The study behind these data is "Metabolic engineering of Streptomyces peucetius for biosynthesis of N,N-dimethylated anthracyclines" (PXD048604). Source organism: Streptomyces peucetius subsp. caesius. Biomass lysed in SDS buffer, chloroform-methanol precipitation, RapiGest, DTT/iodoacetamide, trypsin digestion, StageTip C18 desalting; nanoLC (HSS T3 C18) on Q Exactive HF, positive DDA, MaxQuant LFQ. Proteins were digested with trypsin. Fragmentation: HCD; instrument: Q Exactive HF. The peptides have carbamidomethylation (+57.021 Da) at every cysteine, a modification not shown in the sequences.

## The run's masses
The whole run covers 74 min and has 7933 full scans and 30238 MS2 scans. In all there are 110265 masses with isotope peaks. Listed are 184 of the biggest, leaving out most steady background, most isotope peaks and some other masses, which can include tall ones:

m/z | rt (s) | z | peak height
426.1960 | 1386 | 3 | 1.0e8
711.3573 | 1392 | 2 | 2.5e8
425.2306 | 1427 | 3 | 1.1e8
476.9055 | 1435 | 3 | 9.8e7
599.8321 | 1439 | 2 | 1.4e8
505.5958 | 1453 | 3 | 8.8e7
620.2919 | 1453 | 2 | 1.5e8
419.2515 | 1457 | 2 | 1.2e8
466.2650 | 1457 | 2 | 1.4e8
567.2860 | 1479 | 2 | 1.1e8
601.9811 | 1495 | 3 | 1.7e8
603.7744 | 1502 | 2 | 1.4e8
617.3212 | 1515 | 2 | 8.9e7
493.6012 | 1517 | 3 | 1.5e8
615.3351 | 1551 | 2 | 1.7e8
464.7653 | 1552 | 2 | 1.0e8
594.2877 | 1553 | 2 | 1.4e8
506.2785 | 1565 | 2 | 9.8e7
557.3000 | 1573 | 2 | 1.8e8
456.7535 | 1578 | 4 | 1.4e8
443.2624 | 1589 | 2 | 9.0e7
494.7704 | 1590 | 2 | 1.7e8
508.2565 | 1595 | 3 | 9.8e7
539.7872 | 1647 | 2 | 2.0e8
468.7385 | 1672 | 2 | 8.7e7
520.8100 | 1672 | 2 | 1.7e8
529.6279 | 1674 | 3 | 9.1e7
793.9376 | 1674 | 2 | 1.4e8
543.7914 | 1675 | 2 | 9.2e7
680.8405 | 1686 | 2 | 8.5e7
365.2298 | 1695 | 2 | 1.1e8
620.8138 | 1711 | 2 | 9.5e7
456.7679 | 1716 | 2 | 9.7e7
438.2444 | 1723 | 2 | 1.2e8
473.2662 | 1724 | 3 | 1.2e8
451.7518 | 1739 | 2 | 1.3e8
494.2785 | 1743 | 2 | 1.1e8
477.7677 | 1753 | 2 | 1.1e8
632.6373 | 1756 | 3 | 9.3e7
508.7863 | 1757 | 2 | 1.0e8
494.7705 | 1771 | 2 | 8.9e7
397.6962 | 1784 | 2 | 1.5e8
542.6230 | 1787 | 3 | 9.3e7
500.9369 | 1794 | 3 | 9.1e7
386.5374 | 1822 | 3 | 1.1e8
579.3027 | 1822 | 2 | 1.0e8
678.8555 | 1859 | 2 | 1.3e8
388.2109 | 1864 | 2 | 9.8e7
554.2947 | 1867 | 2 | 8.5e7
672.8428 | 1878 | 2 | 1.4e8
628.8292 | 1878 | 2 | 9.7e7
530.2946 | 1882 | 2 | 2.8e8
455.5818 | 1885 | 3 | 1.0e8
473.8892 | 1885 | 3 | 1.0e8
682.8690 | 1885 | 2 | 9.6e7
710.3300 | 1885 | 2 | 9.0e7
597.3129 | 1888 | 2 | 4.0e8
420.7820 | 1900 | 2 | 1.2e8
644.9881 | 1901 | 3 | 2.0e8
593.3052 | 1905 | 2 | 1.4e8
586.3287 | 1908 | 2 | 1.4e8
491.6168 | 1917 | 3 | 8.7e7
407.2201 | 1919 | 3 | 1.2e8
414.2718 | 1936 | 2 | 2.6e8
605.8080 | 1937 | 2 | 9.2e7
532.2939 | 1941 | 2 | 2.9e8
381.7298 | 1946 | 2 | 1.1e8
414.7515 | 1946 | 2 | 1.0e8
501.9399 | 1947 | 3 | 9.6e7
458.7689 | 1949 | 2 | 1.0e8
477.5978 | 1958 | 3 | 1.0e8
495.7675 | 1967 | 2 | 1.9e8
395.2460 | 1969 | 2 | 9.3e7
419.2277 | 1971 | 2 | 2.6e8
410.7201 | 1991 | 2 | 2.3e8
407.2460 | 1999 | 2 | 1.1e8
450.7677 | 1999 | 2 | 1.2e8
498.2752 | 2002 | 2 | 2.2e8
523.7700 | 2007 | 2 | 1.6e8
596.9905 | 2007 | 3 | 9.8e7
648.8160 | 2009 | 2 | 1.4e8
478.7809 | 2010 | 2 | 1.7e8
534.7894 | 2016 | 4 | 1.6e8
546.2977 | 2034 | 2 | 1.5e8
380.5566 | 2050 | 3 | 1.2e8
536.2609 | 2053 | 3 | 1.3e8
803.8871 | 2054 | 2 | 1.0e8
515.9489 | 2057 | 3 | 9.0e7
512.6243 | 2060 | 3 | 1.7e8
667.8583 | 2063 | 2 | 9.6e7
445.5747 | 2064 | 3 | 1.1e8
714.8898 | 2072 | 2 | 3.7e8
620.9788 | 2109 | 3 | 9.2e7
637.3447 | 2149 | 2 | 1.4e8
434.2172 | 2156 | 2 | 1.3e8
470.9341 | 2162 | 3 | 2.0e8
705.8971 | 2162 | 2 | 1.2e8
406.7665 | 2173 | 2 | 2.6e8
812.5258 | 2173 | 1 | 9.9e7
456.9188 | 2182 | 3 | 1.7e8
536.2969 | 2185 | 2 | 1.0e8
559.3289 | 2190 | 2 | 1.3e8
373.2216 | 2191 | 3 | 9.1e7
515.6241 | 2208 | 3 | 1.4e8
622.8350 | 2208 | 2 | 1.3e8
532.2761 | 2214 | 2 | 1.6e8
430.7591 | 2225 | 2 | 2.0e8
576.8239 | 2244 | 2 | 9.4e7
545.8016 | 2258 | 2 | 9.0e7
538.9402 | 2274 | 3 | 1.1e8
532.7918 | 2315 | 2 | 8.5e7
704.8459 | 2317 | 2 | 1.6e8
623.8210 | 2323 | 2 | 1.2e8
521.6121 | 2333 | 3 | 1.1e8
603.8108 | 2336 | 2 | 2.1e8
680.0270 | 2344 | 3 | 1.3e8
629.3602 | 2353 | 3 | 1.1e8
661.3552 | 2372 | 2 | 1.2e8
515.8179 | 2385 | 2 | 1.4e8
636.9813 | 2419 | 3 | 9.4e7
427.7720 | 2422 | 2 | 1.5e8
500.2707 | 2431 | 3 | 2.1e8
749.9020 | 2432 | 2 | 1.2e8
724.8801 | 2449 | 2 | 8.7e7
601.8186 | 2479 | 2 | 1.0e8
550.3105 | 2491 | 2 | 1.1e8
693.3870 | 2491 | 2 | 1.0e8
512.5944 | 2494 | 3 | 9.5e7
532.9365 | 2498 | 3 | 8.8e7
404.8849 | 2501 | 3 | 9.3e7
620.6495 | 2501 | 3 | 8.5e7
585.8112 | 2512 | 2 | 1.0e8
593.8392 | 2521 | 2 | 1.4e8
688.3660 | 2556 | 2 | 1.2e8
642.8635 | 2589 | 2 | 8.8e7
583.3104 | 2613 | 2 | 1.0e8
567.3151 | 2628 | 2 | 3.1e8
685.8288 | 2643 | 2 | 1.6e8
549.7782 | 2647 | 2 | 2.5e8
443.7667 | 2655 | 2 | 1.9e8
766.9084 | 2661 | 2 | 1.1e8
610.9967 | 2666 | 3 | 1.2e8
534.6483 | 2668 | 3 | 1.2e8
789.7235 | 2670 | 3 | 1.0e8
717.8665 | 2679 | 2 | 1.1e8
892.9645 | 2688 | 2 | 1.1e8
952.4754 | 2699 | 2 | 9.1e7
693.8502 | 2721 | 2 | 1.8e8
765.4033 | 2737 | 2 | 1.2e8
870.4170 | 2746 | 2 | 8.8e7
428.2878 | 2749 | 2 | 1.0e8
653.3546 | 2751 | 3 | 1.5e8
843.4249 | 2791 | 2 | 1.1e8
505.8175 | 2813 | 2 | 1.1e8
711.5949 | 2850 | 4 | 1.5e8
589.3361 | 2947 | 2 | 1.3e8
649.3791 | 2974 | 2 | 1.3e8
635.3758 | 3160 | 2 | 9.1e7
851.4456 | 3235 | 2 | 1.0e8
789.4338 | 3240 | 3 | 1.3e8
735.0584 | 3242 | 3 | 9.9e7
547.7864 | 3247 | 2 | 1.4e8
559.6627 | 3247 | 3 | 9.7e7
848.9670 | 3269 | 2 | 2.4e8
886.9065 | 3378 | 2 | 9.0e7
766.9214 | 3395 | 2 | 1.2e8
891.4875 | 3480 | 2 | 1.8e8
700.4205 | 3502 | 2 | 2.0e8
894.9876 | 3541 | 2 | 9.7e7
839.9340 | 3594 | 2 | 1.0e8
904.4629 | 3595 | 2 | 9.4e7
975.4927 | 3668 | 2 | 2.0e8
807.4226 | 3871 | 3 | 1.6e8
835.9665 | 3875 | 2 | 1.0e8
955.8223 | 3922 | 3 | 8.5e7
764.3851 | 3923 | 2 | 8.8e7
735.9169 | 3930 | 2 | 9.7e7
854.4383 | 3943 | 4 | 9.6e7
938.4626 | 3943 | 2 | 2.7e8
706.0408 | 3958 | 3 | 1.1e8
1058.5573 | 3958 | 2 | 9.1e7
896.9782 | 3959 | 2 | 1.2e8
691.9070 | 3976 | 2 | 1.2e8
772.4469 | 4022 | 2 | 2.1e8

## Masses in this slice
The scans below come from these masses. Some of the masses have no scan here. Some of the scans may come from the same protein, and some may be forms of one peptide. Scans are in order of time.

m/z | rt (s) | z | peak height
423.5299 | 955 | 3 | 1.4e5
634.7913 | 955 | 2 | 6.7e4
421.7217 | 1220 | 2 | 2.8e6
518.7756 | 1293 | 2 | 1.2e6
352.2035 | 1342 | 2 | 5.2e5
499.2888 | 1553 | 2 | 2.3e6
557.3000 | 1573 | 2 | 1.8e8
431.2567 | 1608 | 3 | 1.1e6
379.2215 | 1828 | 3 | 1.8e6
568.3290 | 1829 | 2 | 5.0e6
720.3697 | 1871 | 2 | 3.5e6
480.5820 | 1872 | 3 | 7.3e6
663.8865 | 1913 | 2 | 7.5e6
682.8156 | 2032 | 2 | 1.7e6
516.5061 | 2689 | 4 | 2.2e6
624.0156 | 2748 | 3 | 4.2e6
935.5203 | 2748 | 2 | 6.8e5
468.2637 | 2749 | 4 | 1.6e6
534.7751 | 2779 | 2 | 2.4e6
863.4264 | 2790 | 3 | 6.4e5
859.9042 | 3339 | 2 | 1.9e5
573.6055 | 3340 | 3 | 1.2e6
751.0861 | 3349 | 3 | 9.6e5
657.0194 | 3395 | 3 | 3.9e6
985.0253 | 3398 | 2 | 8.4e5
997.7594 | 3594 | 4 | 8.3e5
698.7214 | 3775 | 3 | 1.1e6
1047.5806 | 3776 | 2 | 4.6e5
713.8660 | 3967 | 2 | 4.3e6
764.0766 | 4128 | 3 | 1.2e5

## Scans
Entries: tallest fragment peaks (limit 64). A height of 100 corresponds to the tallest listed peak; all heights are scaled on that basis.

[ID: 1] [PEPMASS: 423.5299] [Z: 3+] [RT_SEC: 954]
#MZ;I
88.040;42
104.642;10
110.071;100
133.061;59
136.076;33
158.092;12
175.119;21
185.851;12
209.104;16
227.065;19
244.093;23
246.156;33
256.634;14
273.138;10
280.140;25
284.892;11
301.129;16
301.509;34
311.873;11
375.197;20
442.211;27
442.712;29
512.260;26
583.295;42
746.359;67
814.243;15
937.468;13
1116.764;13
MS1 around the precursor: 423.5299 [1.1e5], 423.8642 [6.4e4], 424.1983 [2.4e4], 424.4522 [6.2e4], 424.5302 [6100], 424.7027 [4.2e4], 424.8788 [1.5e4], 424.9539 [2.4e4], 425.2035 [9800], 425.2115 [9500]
Identified fragments: 88.040 a1, 110.071 immonium H, 136.076 immonium Y, 158.092 y1-NH3, 175.119 y1, 209.104 int(AH), 227.065 b2-NH3, 244.093 b2, 246.156 y2, 256.634 y4²⁺, 280.140 int(AAH), 301.129 int(HY), 375.197 y3, 442.211 y7²⁺, 442.712 y7²⁺ isotope, 512.260 y4, 583.295 y5, 746.359 y6
Candidates:
- DQAAHYAHEAR [99%]

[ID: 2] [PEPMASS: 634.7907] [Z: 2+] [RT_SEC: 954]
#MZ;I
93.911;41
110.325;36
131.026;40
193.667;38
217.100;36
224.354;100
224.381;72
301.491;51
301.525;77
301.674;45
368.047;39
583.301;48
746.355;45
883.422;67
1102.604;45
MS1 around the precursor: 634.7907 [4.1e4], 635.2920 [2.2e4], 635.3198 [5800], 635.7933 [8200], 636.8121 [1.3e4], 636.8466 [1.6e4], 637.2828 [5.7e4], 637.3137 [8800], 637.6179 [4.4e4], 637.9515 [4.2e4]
Identified fragments: 583.301 y5, 746.355 y6, 883.422 y7
Candidates:
- DQAAHYAHEAR [90%]

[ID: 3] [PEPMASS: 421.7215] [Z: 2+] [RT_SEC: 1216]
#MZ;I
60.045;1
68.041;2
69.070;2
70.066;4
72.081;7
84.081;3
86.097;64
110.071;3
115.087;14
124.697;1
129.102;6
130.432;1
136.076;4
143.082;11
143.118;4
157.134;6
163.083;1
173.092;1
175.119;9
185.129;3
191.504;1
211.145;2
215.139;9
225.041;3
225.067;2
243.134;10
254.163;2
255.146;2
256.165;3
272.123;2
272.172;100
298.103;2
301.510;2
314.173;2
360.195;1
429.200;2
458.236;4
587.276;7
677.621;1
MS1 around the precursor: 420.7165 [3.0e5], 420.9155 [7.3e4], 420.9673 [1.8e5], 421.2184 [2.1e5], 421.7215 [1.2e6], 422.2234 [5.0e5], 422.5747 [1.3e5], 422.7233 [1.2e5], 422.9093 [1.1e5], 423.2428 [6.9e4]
Identified fragments: 70.066 immonium P, 86.097 immonium L/I, 115.087 a2, 143.082 b2, 157.134 int(AI-CO), 175.119 y1, 185.129 int(AI), 215.139 int(IE-CO), 243.134 int(IE), 254.163 y2-H2O, 255.146 y2-NH3, 256.165 b3, 272.172 y2, 314.173 int(AIE), 429.200 int(IEAD), 458.236 y4, 587.276 y5
Candidates:
- AAIEADPR [99%]

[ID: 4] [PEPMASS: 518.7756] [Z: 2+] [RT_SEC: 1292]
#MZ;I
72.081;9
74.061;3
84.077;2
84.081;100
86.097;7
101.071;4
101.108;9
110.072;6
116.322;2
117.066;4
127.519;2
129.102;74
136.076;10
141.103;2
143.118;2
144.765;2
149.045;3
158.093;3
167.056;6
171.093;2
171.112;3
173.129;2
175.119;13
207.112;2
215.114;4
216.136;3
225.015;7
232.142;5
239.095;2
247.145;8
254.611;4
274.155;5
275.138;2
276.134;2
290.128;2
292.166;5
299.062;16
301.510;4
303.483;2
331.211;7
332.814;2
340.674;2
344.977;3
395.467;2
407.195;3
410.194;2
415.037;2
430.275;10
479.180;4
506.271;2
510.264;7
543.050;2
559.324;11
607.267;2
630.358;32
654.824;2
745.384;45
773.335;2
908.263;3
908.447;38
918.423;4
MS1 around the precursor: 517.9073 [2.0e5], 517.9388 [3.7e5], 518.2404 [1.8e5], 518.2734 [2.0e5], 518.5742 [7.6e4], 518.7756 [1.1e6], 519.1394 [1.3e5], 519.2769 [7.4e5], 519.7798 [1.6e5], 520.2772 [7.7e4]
Identified fragments: 72.081 immonium V, 84.081 immonium K-NH3, 101.108 a1, 136.076 immonium Y, 158.093 y1-NH3, 175.119 y1, 215.114 y2-NH3, 232.142 y2, 274.155 b2-H2O, 275.138 b2-NH3, 292.166 b2, 331.211 y3, 407.195 b3, 430.275 y4, 479.180 int(YDAE), 510.264 precursor-NH3²⁺, 559.324 y5, 607.267 b5, 630.358 y6, 745.384 y7, 908.447 y8
Candidates:
- KYDAEVVGR [99%]

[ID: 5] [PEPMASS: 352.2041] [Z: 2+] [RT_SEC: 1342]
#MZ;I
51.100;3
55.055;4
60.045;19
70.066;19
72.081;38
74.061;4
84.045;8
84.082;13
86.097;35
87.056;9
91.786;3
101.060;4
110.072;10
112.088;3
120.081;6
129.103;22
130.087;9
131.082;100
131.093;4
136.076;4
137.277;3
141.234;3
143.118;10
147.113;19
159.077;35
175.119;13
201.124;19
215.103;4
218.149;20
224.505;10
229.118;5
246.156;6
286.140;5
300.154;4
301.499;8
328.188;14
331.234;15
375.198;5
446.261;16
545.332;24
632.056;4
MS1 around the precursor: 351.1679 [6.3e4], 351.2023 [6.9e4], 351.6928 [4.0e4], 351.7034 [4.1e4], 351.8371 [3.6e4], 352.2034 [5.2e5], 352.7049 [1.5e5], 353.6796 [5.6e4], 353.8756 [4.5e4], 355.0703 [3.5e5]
Identified fragments: 60.045 a1, 72.081 immonium V, 84.082 immonium K-NH3, 86.097 immonium L/I, 129.103 y1-H2O, 130.087 y1-NH3, 131.082 a2, 147.113 y1, 159.077 b2, 201.124 y2-NH3, 215.103 int(VD), 218.149 y2, 229.118 int(DL), 286.140 int(AVD), 300.154 int(DLA), 328.188 int(VDL), 331.234 y3, 446.261 y4, 545.332 y5
Candidates:
- SAVDLAK [98%]

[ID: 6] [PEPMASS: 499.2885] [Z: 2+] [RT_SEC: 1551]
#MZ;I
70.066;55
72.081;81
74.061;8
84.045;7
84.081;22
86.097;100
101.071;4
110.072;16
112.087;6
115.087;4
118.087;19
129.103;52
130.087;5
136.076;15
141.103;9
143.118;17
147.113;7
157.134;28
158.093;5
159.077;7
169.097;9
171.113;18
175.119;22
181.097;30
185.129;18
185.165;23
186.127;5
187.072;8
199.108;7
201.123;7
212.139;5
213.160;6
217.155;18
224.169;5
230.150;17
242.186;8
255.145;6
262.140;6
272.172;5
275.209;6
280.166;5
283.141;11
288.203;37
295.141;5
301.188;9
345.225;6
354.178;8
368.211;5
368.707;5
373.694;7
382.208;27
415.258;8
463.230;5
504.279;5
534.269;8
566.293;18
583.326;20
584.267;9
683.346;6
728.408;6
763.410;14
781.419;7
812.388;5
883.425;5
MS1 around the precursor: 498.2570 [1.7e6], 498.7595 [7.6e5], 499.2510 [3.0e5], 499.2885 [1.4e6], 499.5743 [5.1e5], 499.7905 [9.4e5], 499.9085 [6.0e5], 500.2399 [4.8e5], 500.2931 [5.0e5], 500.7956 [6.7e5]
Identified fragments: no assignments
Candidates: no confident match

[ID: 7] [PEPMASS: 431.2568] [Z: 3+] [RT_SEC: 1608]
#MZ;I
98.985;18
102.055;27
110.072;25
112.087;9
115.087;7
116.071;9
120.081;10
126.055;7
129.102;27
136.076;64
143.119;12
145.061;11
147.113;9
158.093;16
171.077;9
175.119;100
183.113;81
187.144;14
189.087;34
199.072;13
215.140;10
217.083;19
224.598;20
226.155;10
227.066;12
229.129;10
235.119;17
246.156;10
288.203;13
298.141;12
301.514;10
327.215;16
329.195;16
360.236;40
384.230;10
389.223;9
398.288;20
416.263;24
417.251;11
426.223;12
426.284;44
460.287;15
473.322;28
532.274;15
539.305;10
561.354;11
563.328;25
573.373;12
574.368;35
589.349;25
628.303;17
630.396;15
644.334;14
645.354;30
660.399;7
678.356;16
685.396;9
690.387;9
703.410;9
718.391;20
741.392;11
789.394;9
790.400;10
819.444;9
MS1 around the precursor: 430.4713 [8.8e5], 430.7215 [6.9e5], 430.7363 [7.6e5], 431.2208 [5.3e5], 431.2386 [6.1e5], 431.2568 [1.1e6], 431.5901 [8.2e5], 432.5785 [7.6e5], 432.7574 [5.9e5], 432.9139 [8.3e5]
Identified fragments: 102.055 immonium E, 112.087 immonium R-NH3, 136.076 immonium Y, 158.093 y1-NH3, 175.119 y1, 327.215 b3, 360.236 y3, 398.288 a4, 426.284 b4, 473.322 y4, 561.354 a5, 574.368 y5, 589.349 b5, 685.396 y6-H2O, 703.410 y6, 718.391 b6, 819.444 b7
Candidates:
- RGIVYETIGKR [99%]

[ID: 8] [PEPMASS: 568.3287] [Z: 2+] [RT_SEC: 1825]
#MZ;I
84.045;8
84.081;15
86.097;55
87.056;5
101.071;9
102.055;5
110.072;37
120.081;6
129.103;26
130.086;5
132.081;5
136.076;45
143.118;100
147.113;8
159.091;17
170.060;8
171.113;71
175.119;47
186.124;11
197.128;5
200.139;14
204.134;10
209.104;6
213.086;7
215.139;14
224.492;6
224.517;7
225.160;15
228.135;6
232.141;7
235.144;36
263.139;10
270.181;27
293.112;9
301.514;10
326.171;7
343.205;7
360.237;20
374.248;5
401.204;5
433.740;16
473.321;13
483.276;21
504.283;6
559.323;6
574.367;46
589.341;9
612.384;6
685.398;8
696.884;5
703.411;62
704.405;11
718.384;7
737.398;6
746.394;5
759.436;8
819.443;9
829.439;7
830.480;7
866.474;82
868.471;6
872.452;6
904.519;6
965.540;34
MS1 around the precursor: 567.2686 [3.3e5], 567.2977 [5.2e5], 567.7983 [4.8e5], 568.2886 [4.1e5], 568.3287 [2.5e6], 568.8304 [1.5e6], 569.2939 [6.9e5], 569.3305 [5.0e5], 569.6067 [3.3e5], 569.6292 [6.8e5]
Relative to scan 7, the neutral mass is about 156.11 Da lighter. Shared peaks include scan 7's y1, y3, y4, y5 and y6. Moved by the same mass: scan 7's b3 to 171.113 (b2 here), b4 to 270.181 (b3 here).
Identified fragments: 84.045 immonium E-H2O, 84.081 immonium K-NH3, 86.097 immonium L/I, 102.055 immonium E, 136.076 immonium Y, 143.118 a2, 171.113 b2, 175.119 y1, 186.124 int(GK), 197.128 int(TI-H2O), 215.139 int(TI), 235.144 int(VY-CO), 263.139 int(VY), 270.181 b3, 293.112 int(YE), 343.205 y3-NH3, 360.237 y3, 401.204 int(ETIG), 433.740 y7²⁺, 473.321 y4, 483.276 y8²⁺, 559.323 precursor-H2O²⁺, 574.367 y5, 685.398 y6-H2O, 703.411 y6, 866.474 y7, 965.540 y8
Candidates:
- GIVYETIGKR [99%]

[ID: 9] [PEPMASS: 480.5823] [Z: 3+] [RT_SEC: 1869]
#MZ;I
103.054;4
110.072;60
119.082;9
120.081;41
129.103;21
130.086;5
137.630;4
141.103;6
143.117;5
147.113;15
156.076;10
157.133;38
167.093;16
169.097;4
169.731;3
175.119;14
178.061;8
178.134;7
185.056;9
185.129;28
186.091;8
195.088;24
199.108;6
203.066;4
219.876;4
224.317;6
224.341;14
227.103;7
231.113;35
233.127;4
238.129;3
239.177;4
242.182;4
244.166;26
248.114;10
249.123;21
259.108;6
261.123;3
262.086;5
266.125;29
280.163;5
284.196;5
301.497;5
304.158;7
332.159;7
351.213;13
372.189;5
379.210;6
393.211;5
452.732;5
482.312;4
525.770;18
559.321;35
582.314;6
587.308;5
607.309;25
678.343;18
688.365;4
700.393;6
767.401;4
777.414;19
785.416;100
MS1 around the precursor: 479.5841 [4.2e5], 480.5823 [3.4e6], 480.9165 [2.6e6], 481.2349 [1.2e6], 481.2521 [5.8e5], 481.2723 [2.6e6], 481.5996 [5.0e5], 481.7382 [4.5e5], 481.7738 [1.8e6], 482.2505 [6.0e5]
Identified fragments: 110.072 immonium H, 120.081 immonium F, 175.119 y1, 249.123 a2, 259.108 b2-H2O, 266.125 int(AGH), 280.163 y5²⁺, 372.189 b3-H2O, 379.210 int(LAGH), 393.211 y7²⁺, 452.732 y8-H2O²⁺, 525.770 y10²⁺, 559.321 y5, 582.314 y11²⁺, 688.365 y6, 767.401 y7-H2O, 785.416 y7
Candidates:
- EFLAGHPEPTSVR [99%]

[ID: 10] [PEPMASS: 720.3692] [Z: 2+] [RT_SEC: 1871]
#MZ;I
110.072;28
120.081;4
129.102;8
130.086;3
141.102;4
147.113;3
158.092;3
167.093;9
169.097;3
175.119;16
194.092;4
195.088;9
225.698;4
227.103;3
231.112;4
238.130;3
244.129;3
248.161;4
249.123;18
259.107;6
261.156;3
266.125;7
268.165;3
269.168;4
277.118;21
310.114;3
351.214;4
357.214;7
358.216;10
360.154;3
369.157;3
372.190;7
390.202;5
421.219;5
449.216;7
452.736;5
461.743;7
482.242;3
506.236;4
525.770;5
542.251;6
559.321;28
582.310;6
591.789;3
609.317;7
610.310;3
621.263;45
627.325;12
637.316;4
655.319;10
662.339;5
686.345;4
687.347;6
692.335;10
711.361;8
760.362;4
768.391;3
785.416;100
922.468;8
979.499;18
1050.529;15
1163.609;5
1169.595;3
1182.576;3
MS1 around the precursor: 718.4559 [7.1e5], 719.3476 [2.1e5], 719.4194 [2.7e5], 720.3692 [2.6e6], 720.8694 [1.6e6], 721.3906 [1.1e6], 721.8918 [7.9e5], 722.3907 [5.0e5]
Same neutral mass as scan 9, at another charge and at about the same time. Shared peaks include scan 9's y1, y5, y7, y10²⁺ and y11²⁺.
Identified fragments: 110.072 immonium H, 120.081 immonium F, 158.092 y1-NH3, 167.093 int(GH-CO), 175.119 y1, 195.088 int(GH), 227.103 int(PE), 249.123 a2, 259.107 b2-H2O, 266.125 int(AGH), 277.118 b2, 372.190 b3-H2O, 390.202 b3, 452.736 y8-H2O²⁺, 461.743 y8²⁺, 525.770 y10²⁺, 559.321 y5, 582.310 y11²⁺, 627.325 a6, 637.316 b6-H2O, 655.319 b6, 711.361 precursor-H2O²⁺, 768.391 y7-NH3, 785.416 y7, 922.468 y8, 979.499 y9, 1050.529 y10, 1163.609 y11
Candidates:
- EFLAGHPEPTSVR [99%]

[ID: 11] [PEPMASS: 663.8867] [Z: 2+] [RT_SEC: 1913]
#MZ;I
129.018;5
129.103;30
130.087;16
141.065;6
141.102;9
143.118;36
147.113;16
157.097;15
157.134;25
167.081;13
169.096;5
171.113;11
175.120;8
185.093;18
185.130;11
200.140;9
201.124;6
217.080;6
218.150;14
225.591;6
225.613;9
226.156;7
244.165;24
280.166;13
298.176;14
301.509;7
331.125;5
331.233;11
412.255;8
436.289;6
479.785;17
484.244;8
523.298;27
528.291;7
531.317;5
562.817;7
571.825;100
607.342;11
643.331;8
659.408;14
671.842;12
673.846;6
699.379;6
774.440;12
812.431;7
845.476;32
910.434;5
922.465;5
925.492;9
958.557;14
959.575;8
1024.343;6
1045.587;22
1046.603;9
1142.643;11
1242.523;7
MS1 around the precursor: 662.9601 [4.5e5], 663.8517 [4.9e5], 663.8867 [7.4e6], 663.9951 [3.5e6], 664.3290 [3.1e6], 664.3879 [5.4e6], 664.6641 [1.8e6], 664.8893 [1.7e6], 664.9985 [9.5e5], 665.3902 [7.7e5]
Identified fragments: 129.103 y1-H2O, 130.087 y1-NH3, 141.102 int(AP-CO), 147.113 y1, 157.097 int(PS-CO), 157.134 a2, 167.081 int(PS-H2O), 169.096 int(AP), 185.093 int(PS), 185.130 b2, 200.140 y2-H2O, 201.124 y2-NH3, 218.150 y2, 280.166 int(PSL-H2O), 298.176 int(PSL), 331.233 y3, 479.785 y9²⁺, 484.244 int(PSLAD), 523.298 y10²⁺, 531.317 y5, 562.817 y11-H2O²⁺, 571.825 y11²⁺, 607.342 y12²⁺, 659.408 y6, 774.440 y7, 845.476 y8, 958.557 y9, 1045.587 y10, 1142.643 y11
Candidates:
- LAPSLADKAELAK [99%]

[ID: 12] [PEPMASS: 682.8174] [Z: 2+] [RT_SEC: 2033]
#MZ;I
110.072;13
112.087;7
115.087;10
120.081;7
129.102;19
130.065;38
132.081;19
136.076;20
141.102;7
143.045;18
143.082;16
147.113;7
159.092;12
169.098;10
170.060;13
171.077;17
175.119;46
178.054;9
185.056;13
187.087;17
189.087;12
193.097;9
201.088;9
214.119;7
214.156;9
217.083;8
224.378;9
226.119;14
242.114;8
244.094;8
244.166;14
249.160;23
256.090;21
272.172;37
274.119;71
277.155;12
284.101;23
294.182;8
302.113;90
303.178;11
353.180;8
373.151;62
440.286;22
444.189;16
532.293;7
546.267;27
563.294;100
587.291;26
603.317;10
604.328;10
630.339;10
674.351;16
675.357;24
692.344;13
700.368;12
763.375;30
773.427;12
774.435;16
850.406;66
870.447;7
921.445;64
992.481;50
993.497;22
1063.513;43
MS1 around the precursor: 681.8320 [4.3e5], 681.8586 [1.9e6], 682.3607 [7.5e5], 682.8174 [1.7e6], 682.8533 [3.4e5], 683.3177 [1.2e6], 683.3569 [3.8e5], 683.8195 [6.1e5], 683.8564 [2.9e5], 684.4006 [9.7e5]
Identified fragments: 112.087 immonium R-NH3, 115.087 int(AA-CO), 136.076 immonium Y, 143.082 int(AA), 159.092 immonium W, 175.119 y1, 201.088 int(AE), 214.119 int(AAA), 226.119 int(PQ), 274.119 a2, 284.101 b2-H2O, 302.113 b2, 373.151 b3, 444.189 b4, 546.267 y4-NH3, 563.294 y4, 692.344 y5, 763.375 y6, 850.406 y7, 921.445 y8, 992.481 y9, 1063.513 y10
Candidates:
- DWAAASAEPQYR [99%]

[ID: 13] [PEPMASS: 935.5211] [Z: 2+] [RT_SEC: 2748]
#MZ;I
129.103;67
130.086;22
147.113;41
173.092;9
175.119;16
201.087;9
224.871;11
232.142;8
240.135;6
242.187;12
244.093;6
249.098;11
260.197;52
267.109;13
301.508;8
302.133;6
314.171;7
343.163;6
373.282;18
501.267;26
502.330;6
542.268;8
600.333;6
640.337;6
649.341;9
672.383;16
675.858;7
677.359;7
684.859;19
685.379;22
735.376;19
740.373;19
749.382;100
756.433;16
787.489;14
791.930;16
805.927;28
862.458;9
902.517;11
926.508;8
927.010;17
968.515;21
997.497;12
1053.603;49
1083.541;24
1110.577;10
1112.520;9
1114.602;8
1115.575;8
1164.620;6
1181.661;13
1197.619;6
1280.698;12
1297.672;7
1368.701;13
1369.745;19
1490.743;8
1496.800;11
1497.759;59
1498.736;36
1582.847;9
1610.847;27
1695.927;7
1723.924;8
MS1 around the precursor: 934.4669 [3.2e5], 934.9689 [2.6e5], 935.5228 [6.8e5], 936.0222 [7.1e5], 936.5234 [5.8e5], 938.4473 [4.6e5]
Identified fragments: 129.103 y1-H2O, 130.086 y1-NH3, 147.113 y1, 173.092 int(TA), 201.087 int(AE), 240.135 b3-H2O, 242.187 y2-H2O, 260.197 y2, 302.133 int(TAE), 314.171 int(AEI), 373.282 y3, 501.267 b5, 502.330 y4, 542.268 b10²⁺, 600.333 b6, 640.337 b12-H2O²⁺, 649.341 b12²⁺, 675.858 b13-H2O²⁺, 684.859 b13²⁺, 685.379 y12²⁺, 740.373 b14-H2O²⁺, 749.382 b14²⁺, 756.433 b7, 787.489 y7, 805.927 b15²⁺, 862.458 b16²⁺, 902.517 y8, 926.508 precursor-H2O²⁺, 927.010 precursor-NH3²⁺, 968.515 b9, 1083.541 b10, 1114.602 y10, 1297.672 b12, 1368.701 b13, 1369.745 y12, 1497.759 b14, 1582.847 a15, 1610.847 b15, 1695.927 a16, 1723.924 b16
Candidates:
- GSLKDVRPDDLTAEIIK [99%]

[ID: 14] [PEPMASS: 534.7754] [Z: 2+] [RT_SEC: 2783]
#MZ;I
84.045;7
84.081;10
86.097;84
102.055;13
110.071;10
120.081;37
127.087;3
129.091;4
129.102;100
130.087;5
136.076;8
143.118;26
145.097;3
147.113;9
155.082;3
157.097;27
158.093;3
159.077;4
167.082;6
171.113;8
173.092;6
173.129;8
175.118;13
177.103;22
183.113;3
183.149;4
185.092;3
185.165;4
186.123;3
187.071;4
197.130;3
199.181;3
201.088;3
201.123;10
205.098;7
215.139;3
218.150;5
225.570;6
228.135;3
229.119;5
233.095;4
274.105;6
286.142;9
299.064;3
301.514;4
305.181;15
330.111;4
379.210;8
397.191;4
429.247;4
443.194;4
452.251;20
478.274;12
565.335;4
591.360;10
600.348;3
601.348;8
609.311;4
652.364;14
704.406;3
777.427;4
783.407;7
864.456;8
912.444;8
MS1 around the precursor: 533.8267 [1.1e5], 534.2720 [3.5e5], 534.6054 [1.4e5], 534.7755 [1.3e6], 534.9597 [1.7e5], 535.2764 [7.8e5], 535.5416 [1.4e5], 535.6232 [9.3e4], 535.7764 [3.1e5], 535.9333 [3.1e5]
Identified fragments: no assignments
Candidates: none found

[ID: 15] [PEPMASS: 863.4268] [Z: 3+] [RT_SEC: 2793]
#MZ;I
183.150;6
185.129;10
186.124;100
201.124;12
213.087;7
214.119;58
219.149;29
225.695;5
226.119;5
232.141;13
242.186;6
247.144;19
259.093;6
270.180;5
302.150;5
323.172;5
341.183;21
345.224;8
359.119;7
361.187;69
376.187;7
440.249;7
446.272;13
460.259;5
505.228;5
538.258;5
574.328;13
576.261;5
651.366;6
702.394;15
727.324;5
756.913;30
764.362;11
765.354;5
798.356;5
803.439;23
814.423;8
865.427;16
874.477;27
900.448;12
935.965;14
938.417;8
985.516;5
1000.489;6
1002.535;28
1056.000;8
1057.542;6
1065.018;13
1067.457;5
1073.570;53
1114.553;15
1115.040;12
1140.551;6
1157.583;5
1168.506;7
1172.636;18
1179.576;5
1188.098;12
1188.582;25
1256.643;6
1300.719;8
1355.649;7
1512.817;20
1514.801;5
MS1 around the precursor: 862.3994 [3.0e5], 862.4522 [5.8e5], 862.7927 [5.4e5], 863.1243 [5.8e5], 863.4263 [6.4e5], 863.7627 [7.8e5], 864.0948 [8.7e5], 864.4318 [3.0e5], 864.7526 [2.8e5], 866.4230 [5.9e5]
Identified fragments: 186.124 a2, 213.087 int(DP), 214.119 b2, 219.149 int(VF-CO), 232.141 y2, 247.144 int(VF), 259.093 int(EE), 341.183 int(PDK), 345.224 y3, 359.119 int(AGDD), 361.187 b3, 376.187 int(FVE), 440.249 int(PDKV), 446.272 y4, 460.259 b4, 505.228 int(FVEE), 574.328 y5, 702.394 y6, 756.913 y14²⁺, 803.439 y7, 814.423 y15²⁺, 874.477 y8, 900.448 y17²⁺, 935.965 y18²⁺, 985.516 y9-NH3, 1000.489 y19²⁺, 1002.535 y9, 1056.000 y20-H2O²⁺, 1065.018 y20²⁺, 1073.570 y10, 1114.553 y21²⁺, 1172.636 y11, 1179.576 y22-NH3²⁺, 1300.719 y12, 1512.817 y14
Candidates:
- NVFVEEAGDDPDKVAQATQQTLGR [99%]

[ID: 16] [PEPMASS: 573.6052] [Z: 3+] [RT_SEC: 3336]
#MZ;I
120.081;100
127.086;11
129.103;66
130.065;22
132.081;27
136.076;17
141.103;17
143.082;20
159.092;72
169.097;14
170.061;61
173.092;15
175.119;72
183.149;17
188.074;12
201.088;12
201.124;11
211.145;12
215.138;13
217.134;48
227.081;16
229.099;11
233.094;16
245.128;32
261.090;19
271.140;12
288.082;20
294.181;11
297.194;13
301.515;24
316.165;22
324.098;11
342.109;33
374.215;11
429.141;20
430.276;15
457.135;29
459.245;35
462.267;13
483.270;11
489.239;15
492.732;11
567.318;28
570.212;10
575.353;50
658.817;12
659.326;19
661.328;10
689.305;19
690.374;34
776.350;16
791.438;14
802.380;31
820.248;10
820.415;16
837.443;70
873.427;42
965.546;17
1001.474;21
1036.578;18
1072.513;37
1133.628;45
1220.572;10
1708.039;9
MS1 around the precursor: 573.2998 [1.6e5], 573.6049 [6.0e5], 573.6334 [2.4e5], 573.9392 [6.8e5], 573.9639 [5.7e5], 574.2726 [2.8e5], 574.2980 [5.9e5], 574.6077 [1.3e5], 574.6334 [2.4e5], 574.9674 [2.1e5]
Identified fragments: 120.081 immonium F, 143.082 b2, 175.119 y1, 271.140 int(AQA), 316.165 int(PFA), 459.245 y3, 492.732 y8-NH3²⁺, 658.817 y11²⁺, 689.305 y5, 802.380 y6, 873.427 y7, 1001.474 y8, 1072.513 y9
Candidates:
- AAMEPFAQALDDFHR [99%]

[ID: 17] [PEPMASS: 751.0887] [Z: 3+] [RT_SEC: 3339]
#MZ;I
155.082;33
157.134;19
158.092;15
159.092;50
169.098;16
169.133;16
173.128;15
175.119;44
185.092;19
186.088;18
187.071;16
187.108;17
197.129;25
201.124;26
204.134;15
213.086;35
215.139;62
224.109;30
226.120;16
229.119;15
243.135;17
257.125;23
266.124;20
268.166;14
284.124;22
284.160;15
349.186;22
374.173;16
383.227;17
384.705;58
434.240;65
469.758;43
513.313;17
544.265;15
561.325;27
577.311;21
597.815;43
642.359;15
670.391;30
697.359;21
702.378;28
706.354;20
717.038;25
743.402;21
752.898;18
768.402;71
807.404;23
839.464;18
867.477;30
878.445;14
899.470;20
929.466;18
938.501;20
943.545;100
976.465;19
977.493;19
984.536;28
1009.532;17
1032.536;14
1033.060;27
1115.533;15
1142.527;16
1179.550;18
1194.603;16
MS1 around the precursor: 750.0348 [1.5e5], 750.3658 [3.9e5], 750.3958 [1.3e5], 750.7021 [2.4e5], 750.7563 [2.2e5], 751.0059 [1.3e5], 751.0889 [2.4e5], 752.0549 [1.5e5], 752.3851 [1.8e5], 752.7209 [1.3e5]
Identified fragments: 201.124 y2-NH3, 257.125 int(AAN), 284.160 int(PSV), 349.186 b7²⁺, 383.227 int(PSVV), 384.705 b8²⁺, 434.240 b9²⁺, 469.758 b10²⁺, 561.325 y5, 597.815 b13²⁺, 697.359 b7, 768.402 b8, 867.477 b9, 938.501 b10, 943.545 y9, 1009.532 b11
Candidates:
- RDPGTVAAVAANALPSVVTIEAK picked at isotope +1 [90%]

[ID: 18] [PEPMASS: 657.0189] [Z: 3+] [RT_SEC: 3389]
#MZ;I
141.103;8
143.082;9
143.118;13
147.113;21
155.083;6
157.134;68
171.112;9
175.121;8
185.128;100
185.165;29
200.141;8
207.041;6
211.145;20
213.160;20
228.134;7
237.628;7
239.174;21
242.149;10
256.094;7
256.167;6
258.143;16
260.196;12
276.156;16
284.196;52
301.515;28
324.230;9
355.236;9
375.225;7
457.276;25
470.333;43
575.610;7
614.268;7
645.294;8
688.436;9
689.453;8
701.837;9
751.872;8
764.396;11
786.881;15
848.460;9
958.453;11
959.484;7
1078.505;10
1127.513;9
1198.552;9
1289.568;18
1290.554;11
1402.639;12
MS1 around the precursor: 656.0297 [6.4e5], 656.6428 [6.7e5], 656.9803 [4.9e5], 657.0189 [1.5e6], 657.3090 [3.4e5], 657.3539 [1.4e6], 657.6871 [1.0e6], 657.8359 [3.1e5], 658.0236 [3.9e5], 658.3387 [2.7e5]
Identified fragments: 143.118 int(AV-CO), 147.113 y1, 157.134 a2, 171.112 int(AV), 185.128 b2, 185.165 int(LV-CO), 213.160 int(LV), 258.143 y2-H2O, 276.156 y2, 284.196 b3, 375.225 y3, 645.294 y12²⁺, 701.837 y13²⁺, 764.396 y7, 786.881 y15²⁺, 1289.568 y12
Candidates:
- ALVLAVLDDTGHGNFAVEK [99%]

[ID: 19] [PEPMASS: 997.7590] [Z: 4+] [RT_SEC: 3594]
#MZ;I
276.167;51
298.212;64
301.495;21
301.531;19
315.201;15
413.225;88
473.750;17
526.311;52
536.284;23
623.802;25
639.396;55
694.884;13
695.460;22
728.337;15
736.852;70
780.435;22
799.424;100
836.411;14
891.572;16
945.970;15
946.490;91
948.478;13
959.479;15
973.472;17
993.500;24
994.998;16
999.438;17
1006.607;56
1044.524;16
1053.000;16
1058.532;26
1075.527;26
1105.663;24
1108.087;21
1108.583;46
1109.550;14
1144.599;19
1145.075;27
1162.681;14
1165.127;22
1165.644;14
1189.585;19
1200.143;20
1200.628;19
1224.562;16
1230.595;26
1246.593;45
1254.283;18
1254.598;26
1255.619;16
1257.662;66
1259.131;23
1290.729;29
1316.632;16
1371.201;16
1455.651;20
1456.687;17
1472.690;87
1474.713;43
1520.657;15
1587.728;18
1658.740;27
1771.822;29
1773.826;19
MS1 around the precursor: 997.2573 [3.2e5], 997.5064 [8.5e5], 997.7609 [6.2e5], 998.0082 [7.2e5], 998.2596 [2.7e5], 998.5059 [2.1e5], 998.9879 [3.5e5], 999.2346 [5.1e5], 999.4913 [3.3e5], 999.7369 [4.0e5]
Identified fragments: 276.167 y2, 298.212 b3, 413.225 y3, 473.750 y7²⁺, 526.311 y4, 623.802 y10²⁺, 639.396 y5, 695.460 b7, 728.337 y12-NH3²⁺, 736.852 y12²⁺, 799.424 y6, 891.572 b9, 946.490 y7, 1006.607 b10, 1058.532 b20²⁺, 1075.527 y8, 1105.663 b11, 1108.087 b21²⁺, 1108.583 b21²⁺ isotope, 1162.681 b12, 1189.585 y9, 1200.143 b23²⁺, 1246.593 y10, 1257.662 b24²⁺, 1290.729 b13, 1455.651 y12-NH3, 1472.690 y12, 1587.728 y13, 1658.740 y14, 1771.822 y15
Candidates:
- LLALGARPVDVGQTGTENWHVLADPEGNEFCLLHTR picked at isotope +2 [98%]

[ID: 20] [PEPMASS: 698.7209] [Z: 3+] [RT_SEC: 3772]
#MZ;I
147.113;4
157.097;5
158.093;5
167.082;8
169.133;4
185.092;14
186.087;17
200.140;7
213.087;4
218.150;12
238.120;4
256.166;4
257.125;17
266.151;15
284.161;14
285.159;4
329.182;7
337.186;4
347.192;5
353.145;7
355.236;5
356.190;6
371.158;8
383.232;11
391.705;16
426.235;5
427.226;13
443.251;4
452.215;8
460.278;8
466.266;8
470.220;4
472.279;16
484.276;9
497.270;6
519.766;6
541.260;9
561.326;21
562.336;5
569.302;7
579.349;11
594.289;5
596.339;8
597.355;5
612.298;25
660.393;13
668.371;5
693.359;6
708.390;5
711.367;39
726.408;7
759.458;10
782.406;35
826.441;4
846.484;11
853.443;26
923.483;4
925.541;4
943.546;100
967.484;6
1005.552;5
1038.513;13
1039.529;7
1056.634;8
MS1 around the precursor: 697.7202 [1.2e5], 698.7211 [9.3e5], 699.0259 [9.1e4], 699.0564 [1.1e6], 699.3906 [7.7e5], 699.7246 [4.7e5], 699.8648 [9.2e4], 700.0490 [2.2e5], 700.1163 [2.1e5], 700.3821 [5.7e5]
Identified fragments: 147.113 y1, 158.093 int(AN-CO), 185.092 a2, 186.087 int(AN), 200.140 y2-H2O, 213.087 b2, 218.150 y2, 257.125 int(AAN), 266.151 int(PSV-H2O), 284.161 int(PSV), 329.182 y3-H2O, 347.192 y3, 353.145 b4-H2O, 356.190 int(VAAN), 371.158 b4, 383.232 int(PSVV), 426.235 int(PGTVA), 443.251 y4-NH3, 452.215 b5-H2O, 460.278 y4, 470.220 b5, 472.279 y9²⁺, 484.276 int(PSVVT), 497.270 int(PGTVAA), 541.260 b6, 561.326 y5, 594.289 b7-H2O, 612.298 b7, 660.393 y6, 693.359 b8-H2O, 711.367 b8, 759.458 y7, 782.406 b9, 846.484 y8, 853.443 b10, 925.541 y9-H2O, 943.546 y9, 967.484 b11, 1038.513 b12, 1056.634 y10
Candidates:
- DPGTVAAVAANALPSVVTIEAK [95%]

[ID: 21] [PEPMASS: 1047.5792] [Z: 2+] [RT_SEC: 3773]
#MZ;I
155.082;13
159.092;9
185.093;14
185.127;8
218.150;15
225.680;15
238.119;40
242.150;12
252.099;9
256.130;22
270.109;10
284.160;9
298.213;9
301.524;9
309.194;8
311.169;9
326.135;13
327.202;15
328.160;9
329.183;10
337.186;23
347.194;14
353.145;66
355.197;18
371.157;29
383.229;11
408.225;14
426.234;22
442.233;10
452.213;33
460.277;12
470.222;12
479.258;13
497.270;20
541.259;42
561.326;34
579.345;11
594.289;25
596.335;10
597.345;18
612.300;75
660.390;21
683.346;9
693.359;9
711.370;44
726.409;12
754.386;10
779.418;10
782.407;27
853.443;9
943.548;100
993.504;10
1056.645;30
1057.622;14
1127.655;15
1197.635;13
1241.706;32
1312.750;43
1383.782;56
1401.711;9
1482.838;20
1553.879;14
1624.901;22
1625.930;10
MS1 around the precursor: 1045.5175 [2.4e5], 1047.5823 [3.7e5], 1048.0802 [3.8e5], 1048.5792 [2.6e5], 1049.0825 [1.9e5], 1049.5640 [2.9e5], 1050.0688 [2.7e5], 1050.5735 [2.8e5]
Same neutral mass as scan 20, at another charge and at about the same time. Shared peaks include scan 20's b10, y2, y3, y4, y5, y6, y9 and y10.
Identified fragments: 155.082 int(PG), 185.093 a2, 185.127 int(AL), 218.150 y2, 238.119 int(PGT-H2O), 242.150 int(VAA), 252.099 b3-H2O, 256.130 int(PGT), 270.109 b3, 284.160 int(PSV), 328.160 int(AANA), 329.183 y3-H2O, 347.194 y3, 353.145 b4-H2O, 355.197 int(PGTV), 371.157 b4, 383.229 int(PSVV), 426.234 int(PGTVA), 442.233 a5, 452.213 b5-H2O, 460.277 y4, 470.222 b5, 497.270 int(PGTVAA), 541.259 b6, 561.326 y5, 594.289 b7-H2O, 612.300 b7, 660.390 y6, 693.359 b8-H2O, 711.370 b8, 782.407 b9, 853.443 b10, 943.548 y9, 1056.645 y10, 1127.655 y11, 1241.706 y12, 1312.750 y13, 1383.782 y14, 1482.838 y15, 1553.879 y16
Candidates:
- DPGTVAAVAANALPSVVTIEAK [99%]

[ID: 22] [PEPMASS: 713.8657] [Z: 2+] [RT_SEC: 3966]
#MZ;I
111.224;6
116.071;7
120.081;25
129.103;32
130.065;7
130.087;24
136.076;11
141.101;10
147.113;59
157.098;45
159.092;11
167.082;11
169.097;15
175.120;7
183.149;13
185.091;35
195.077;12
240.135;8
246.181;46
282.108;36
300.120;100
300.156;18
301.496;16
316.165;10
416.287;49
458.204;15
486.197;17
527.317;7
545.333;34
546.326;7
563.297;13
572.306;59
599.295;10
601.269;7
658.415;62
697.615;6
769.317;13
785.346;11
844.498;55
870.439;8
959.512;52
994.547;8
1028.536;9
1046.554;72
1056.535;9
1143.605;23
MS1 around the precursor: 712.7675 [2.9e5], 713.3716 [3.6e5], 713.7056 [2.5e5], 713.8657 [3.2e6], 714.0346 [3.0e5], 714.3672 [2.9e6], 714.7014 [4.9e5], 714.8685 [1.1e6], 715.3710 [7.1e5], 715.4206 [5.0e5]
Identified fragments: 129.103 y1-H2O, 130.087 y1-NH3, 141.101 int(AP-CO), 147.113 y1, 159.092 immonium W, 169.097 int(AP), 185.091 a2, 195.077 b2-H2O, 246.181 y2, 282.108 int(PSD-H2O), 300.120 int(PSD), 300.156 int(LEG), 416.287 y4, 486.197 int(PSDW), 527.317 y5-H2O, 545.333 y5, 563.297 y10-H2O²⁺, 572.306 y10²⁺, 658.415 y6, 769.317 b7, 844.498 y7, 959.512 y8, 1028.536 y9-H2O, 1046.554 y9, 1143.605 y10
Candidates:
- [Gln->pyro-Glu]-QTAPSDWLEGLVK [99%]

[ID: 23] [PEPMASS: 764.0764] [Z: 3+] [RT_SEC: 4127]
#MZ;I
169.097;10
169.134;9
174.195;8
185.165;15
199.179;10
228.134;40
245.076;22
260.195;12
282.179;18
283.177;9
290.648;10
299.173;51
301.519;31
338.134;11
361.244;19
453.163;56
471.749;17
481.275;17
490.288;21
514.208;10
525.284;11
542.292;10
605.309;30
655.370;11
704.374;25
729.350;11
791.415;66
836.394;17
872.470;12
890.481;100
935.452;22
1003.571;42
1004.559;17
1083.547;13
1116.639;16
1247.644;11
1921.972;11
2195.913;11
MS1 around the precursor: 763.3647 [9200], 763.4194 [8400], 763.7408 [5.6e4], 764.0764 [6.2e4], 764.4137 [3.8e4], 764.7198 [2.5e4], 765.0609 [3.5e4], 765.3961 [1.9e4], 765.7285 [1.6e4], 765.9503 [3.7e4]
Identified fragments: no assignments
Candidates: no reliable match

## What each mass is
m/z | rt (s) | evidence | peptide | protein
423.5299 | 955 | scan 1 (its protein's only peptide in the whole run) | DQAAHYAHEAR | DUF5324 family protein (A0ABY6I8H2) (rests on one peptide)
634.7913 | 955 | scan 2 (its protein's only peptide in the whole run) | DQAAHYAHEAR | DUF5324 family protein (A0ABY6I8H2) (rests on one peptide)
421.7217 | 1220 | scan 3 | AAIEADPR | Ferritin-like domain-containing protein (A0ABY6IB73)
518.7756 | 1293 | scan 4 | KYDAEVVGR | Trypsin-like peptidase domain-containing protein (A0ABY6IAI2)
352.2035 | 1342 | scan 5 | SAVDLAK | -
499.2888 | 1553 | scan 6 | unknown | -
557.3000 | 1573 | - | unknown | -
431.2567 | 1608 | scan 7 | RGIVYETIGKR | atpB
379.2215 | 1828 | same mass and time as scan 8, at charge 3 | GIVYETIGKR | atpB
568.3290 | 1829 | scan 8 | GIVYETIGKR | atpB
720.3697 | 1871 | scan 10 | EFLAGHPEPTSVR | -
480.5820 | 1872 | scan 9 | EFLAGHPEPTSVR | -
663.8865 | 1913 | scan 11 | LAPSLADKAELAK | Ferritin-like domain-containing protein (A0ABY6IB73)
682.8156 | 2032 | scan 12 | DWAAASAEPQYR | Ferritin-like domain-containing protein (A0ABY6IB73)
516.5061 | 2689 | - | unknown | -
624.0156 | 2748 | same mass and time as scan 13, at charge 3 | GSLKDVRPDDLTAEIIK | -
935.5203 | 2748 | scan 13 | GSLKDVRPDDLTAEIIK | -
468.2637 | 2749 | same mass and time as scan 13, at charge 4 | GSLKDVRPDDLTAEIIK | -
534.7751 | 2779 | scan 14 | unknown | -
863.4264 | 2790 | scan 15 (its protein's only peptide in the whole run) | NVFVEEAGDDPDKVAQATQQTLGR | Penicillin-binding protein (A0ABY6I939) (rests on one peptide)
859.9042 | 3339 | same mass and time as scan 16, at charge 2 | AAMEPFAQALDDFHR | Ferritin-like domain-containing protein (A0ABY6IB73)
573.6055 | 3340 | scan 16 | AAMEPFAQALDDFHR | Ferritin-like domain-containing protein (A0ABY6IB73)
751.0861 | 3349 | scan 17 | RDPGTVAAVAANALPSVVTIEAK picked at isotope +1 | Trypsin-like peptidase domain-containing protein (A0ABY6IAI2)
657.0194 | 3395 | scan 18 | ALVLAVLDDTGHGNFAVEK | Ferritin-like domain-containing protein (A0ABY6IB73)
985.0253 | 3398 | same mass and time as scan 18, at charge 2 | ALVLAVLDDTGHGNFAVEK | Ferritin-like domain-containing protein (A0ABY6IB73)
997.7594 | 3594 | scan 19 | LLALGARPVDVGQTGTENWHVLADPEGNEFCLLHTR picked at isotope +2 | -
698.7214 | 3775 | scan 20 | DPGTVAAVAANALPSVVTIEAK | Trypsin-like peptidase domain-containing protein (A0ABY6IAI2)
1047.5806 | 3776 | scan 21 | DPGTVAAVAANALPSVVTIEAK | Trypsin-like peptidase domain-containing protein (A0ABY6IAI2)
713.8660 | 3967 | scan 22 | [Gln->pyro-Glu]-QTAPSDWLEGLVK | Ferritin-like domain-containing protein (A0ABY6IB73)
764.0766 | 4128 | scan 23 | unknown | -

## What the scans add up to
- Scans 3, 11, 12, 16, 18 and 22: 6 peptides of Ferritin-like domain-containing protein (OGH68_24130, A0ABY6IB73). These scans cover residues 20-31, 58-70, 95-122, 147-165 and 168-175 of its 244 residues.
- Scans 4, 17, 20 and 21: 3 peptides of Trypsin-like peptidase domain-containing protein (OGH68_18200, A0ABY6IAI2). These scans cover residues 202-224 and 276-284 of its 528 residues.
- Scans 7 and 8: 2 peptides of ATP synthase subunit a (atpB, A0ABY6IEW8). These scans cover residues 91-101 of its 273 residues.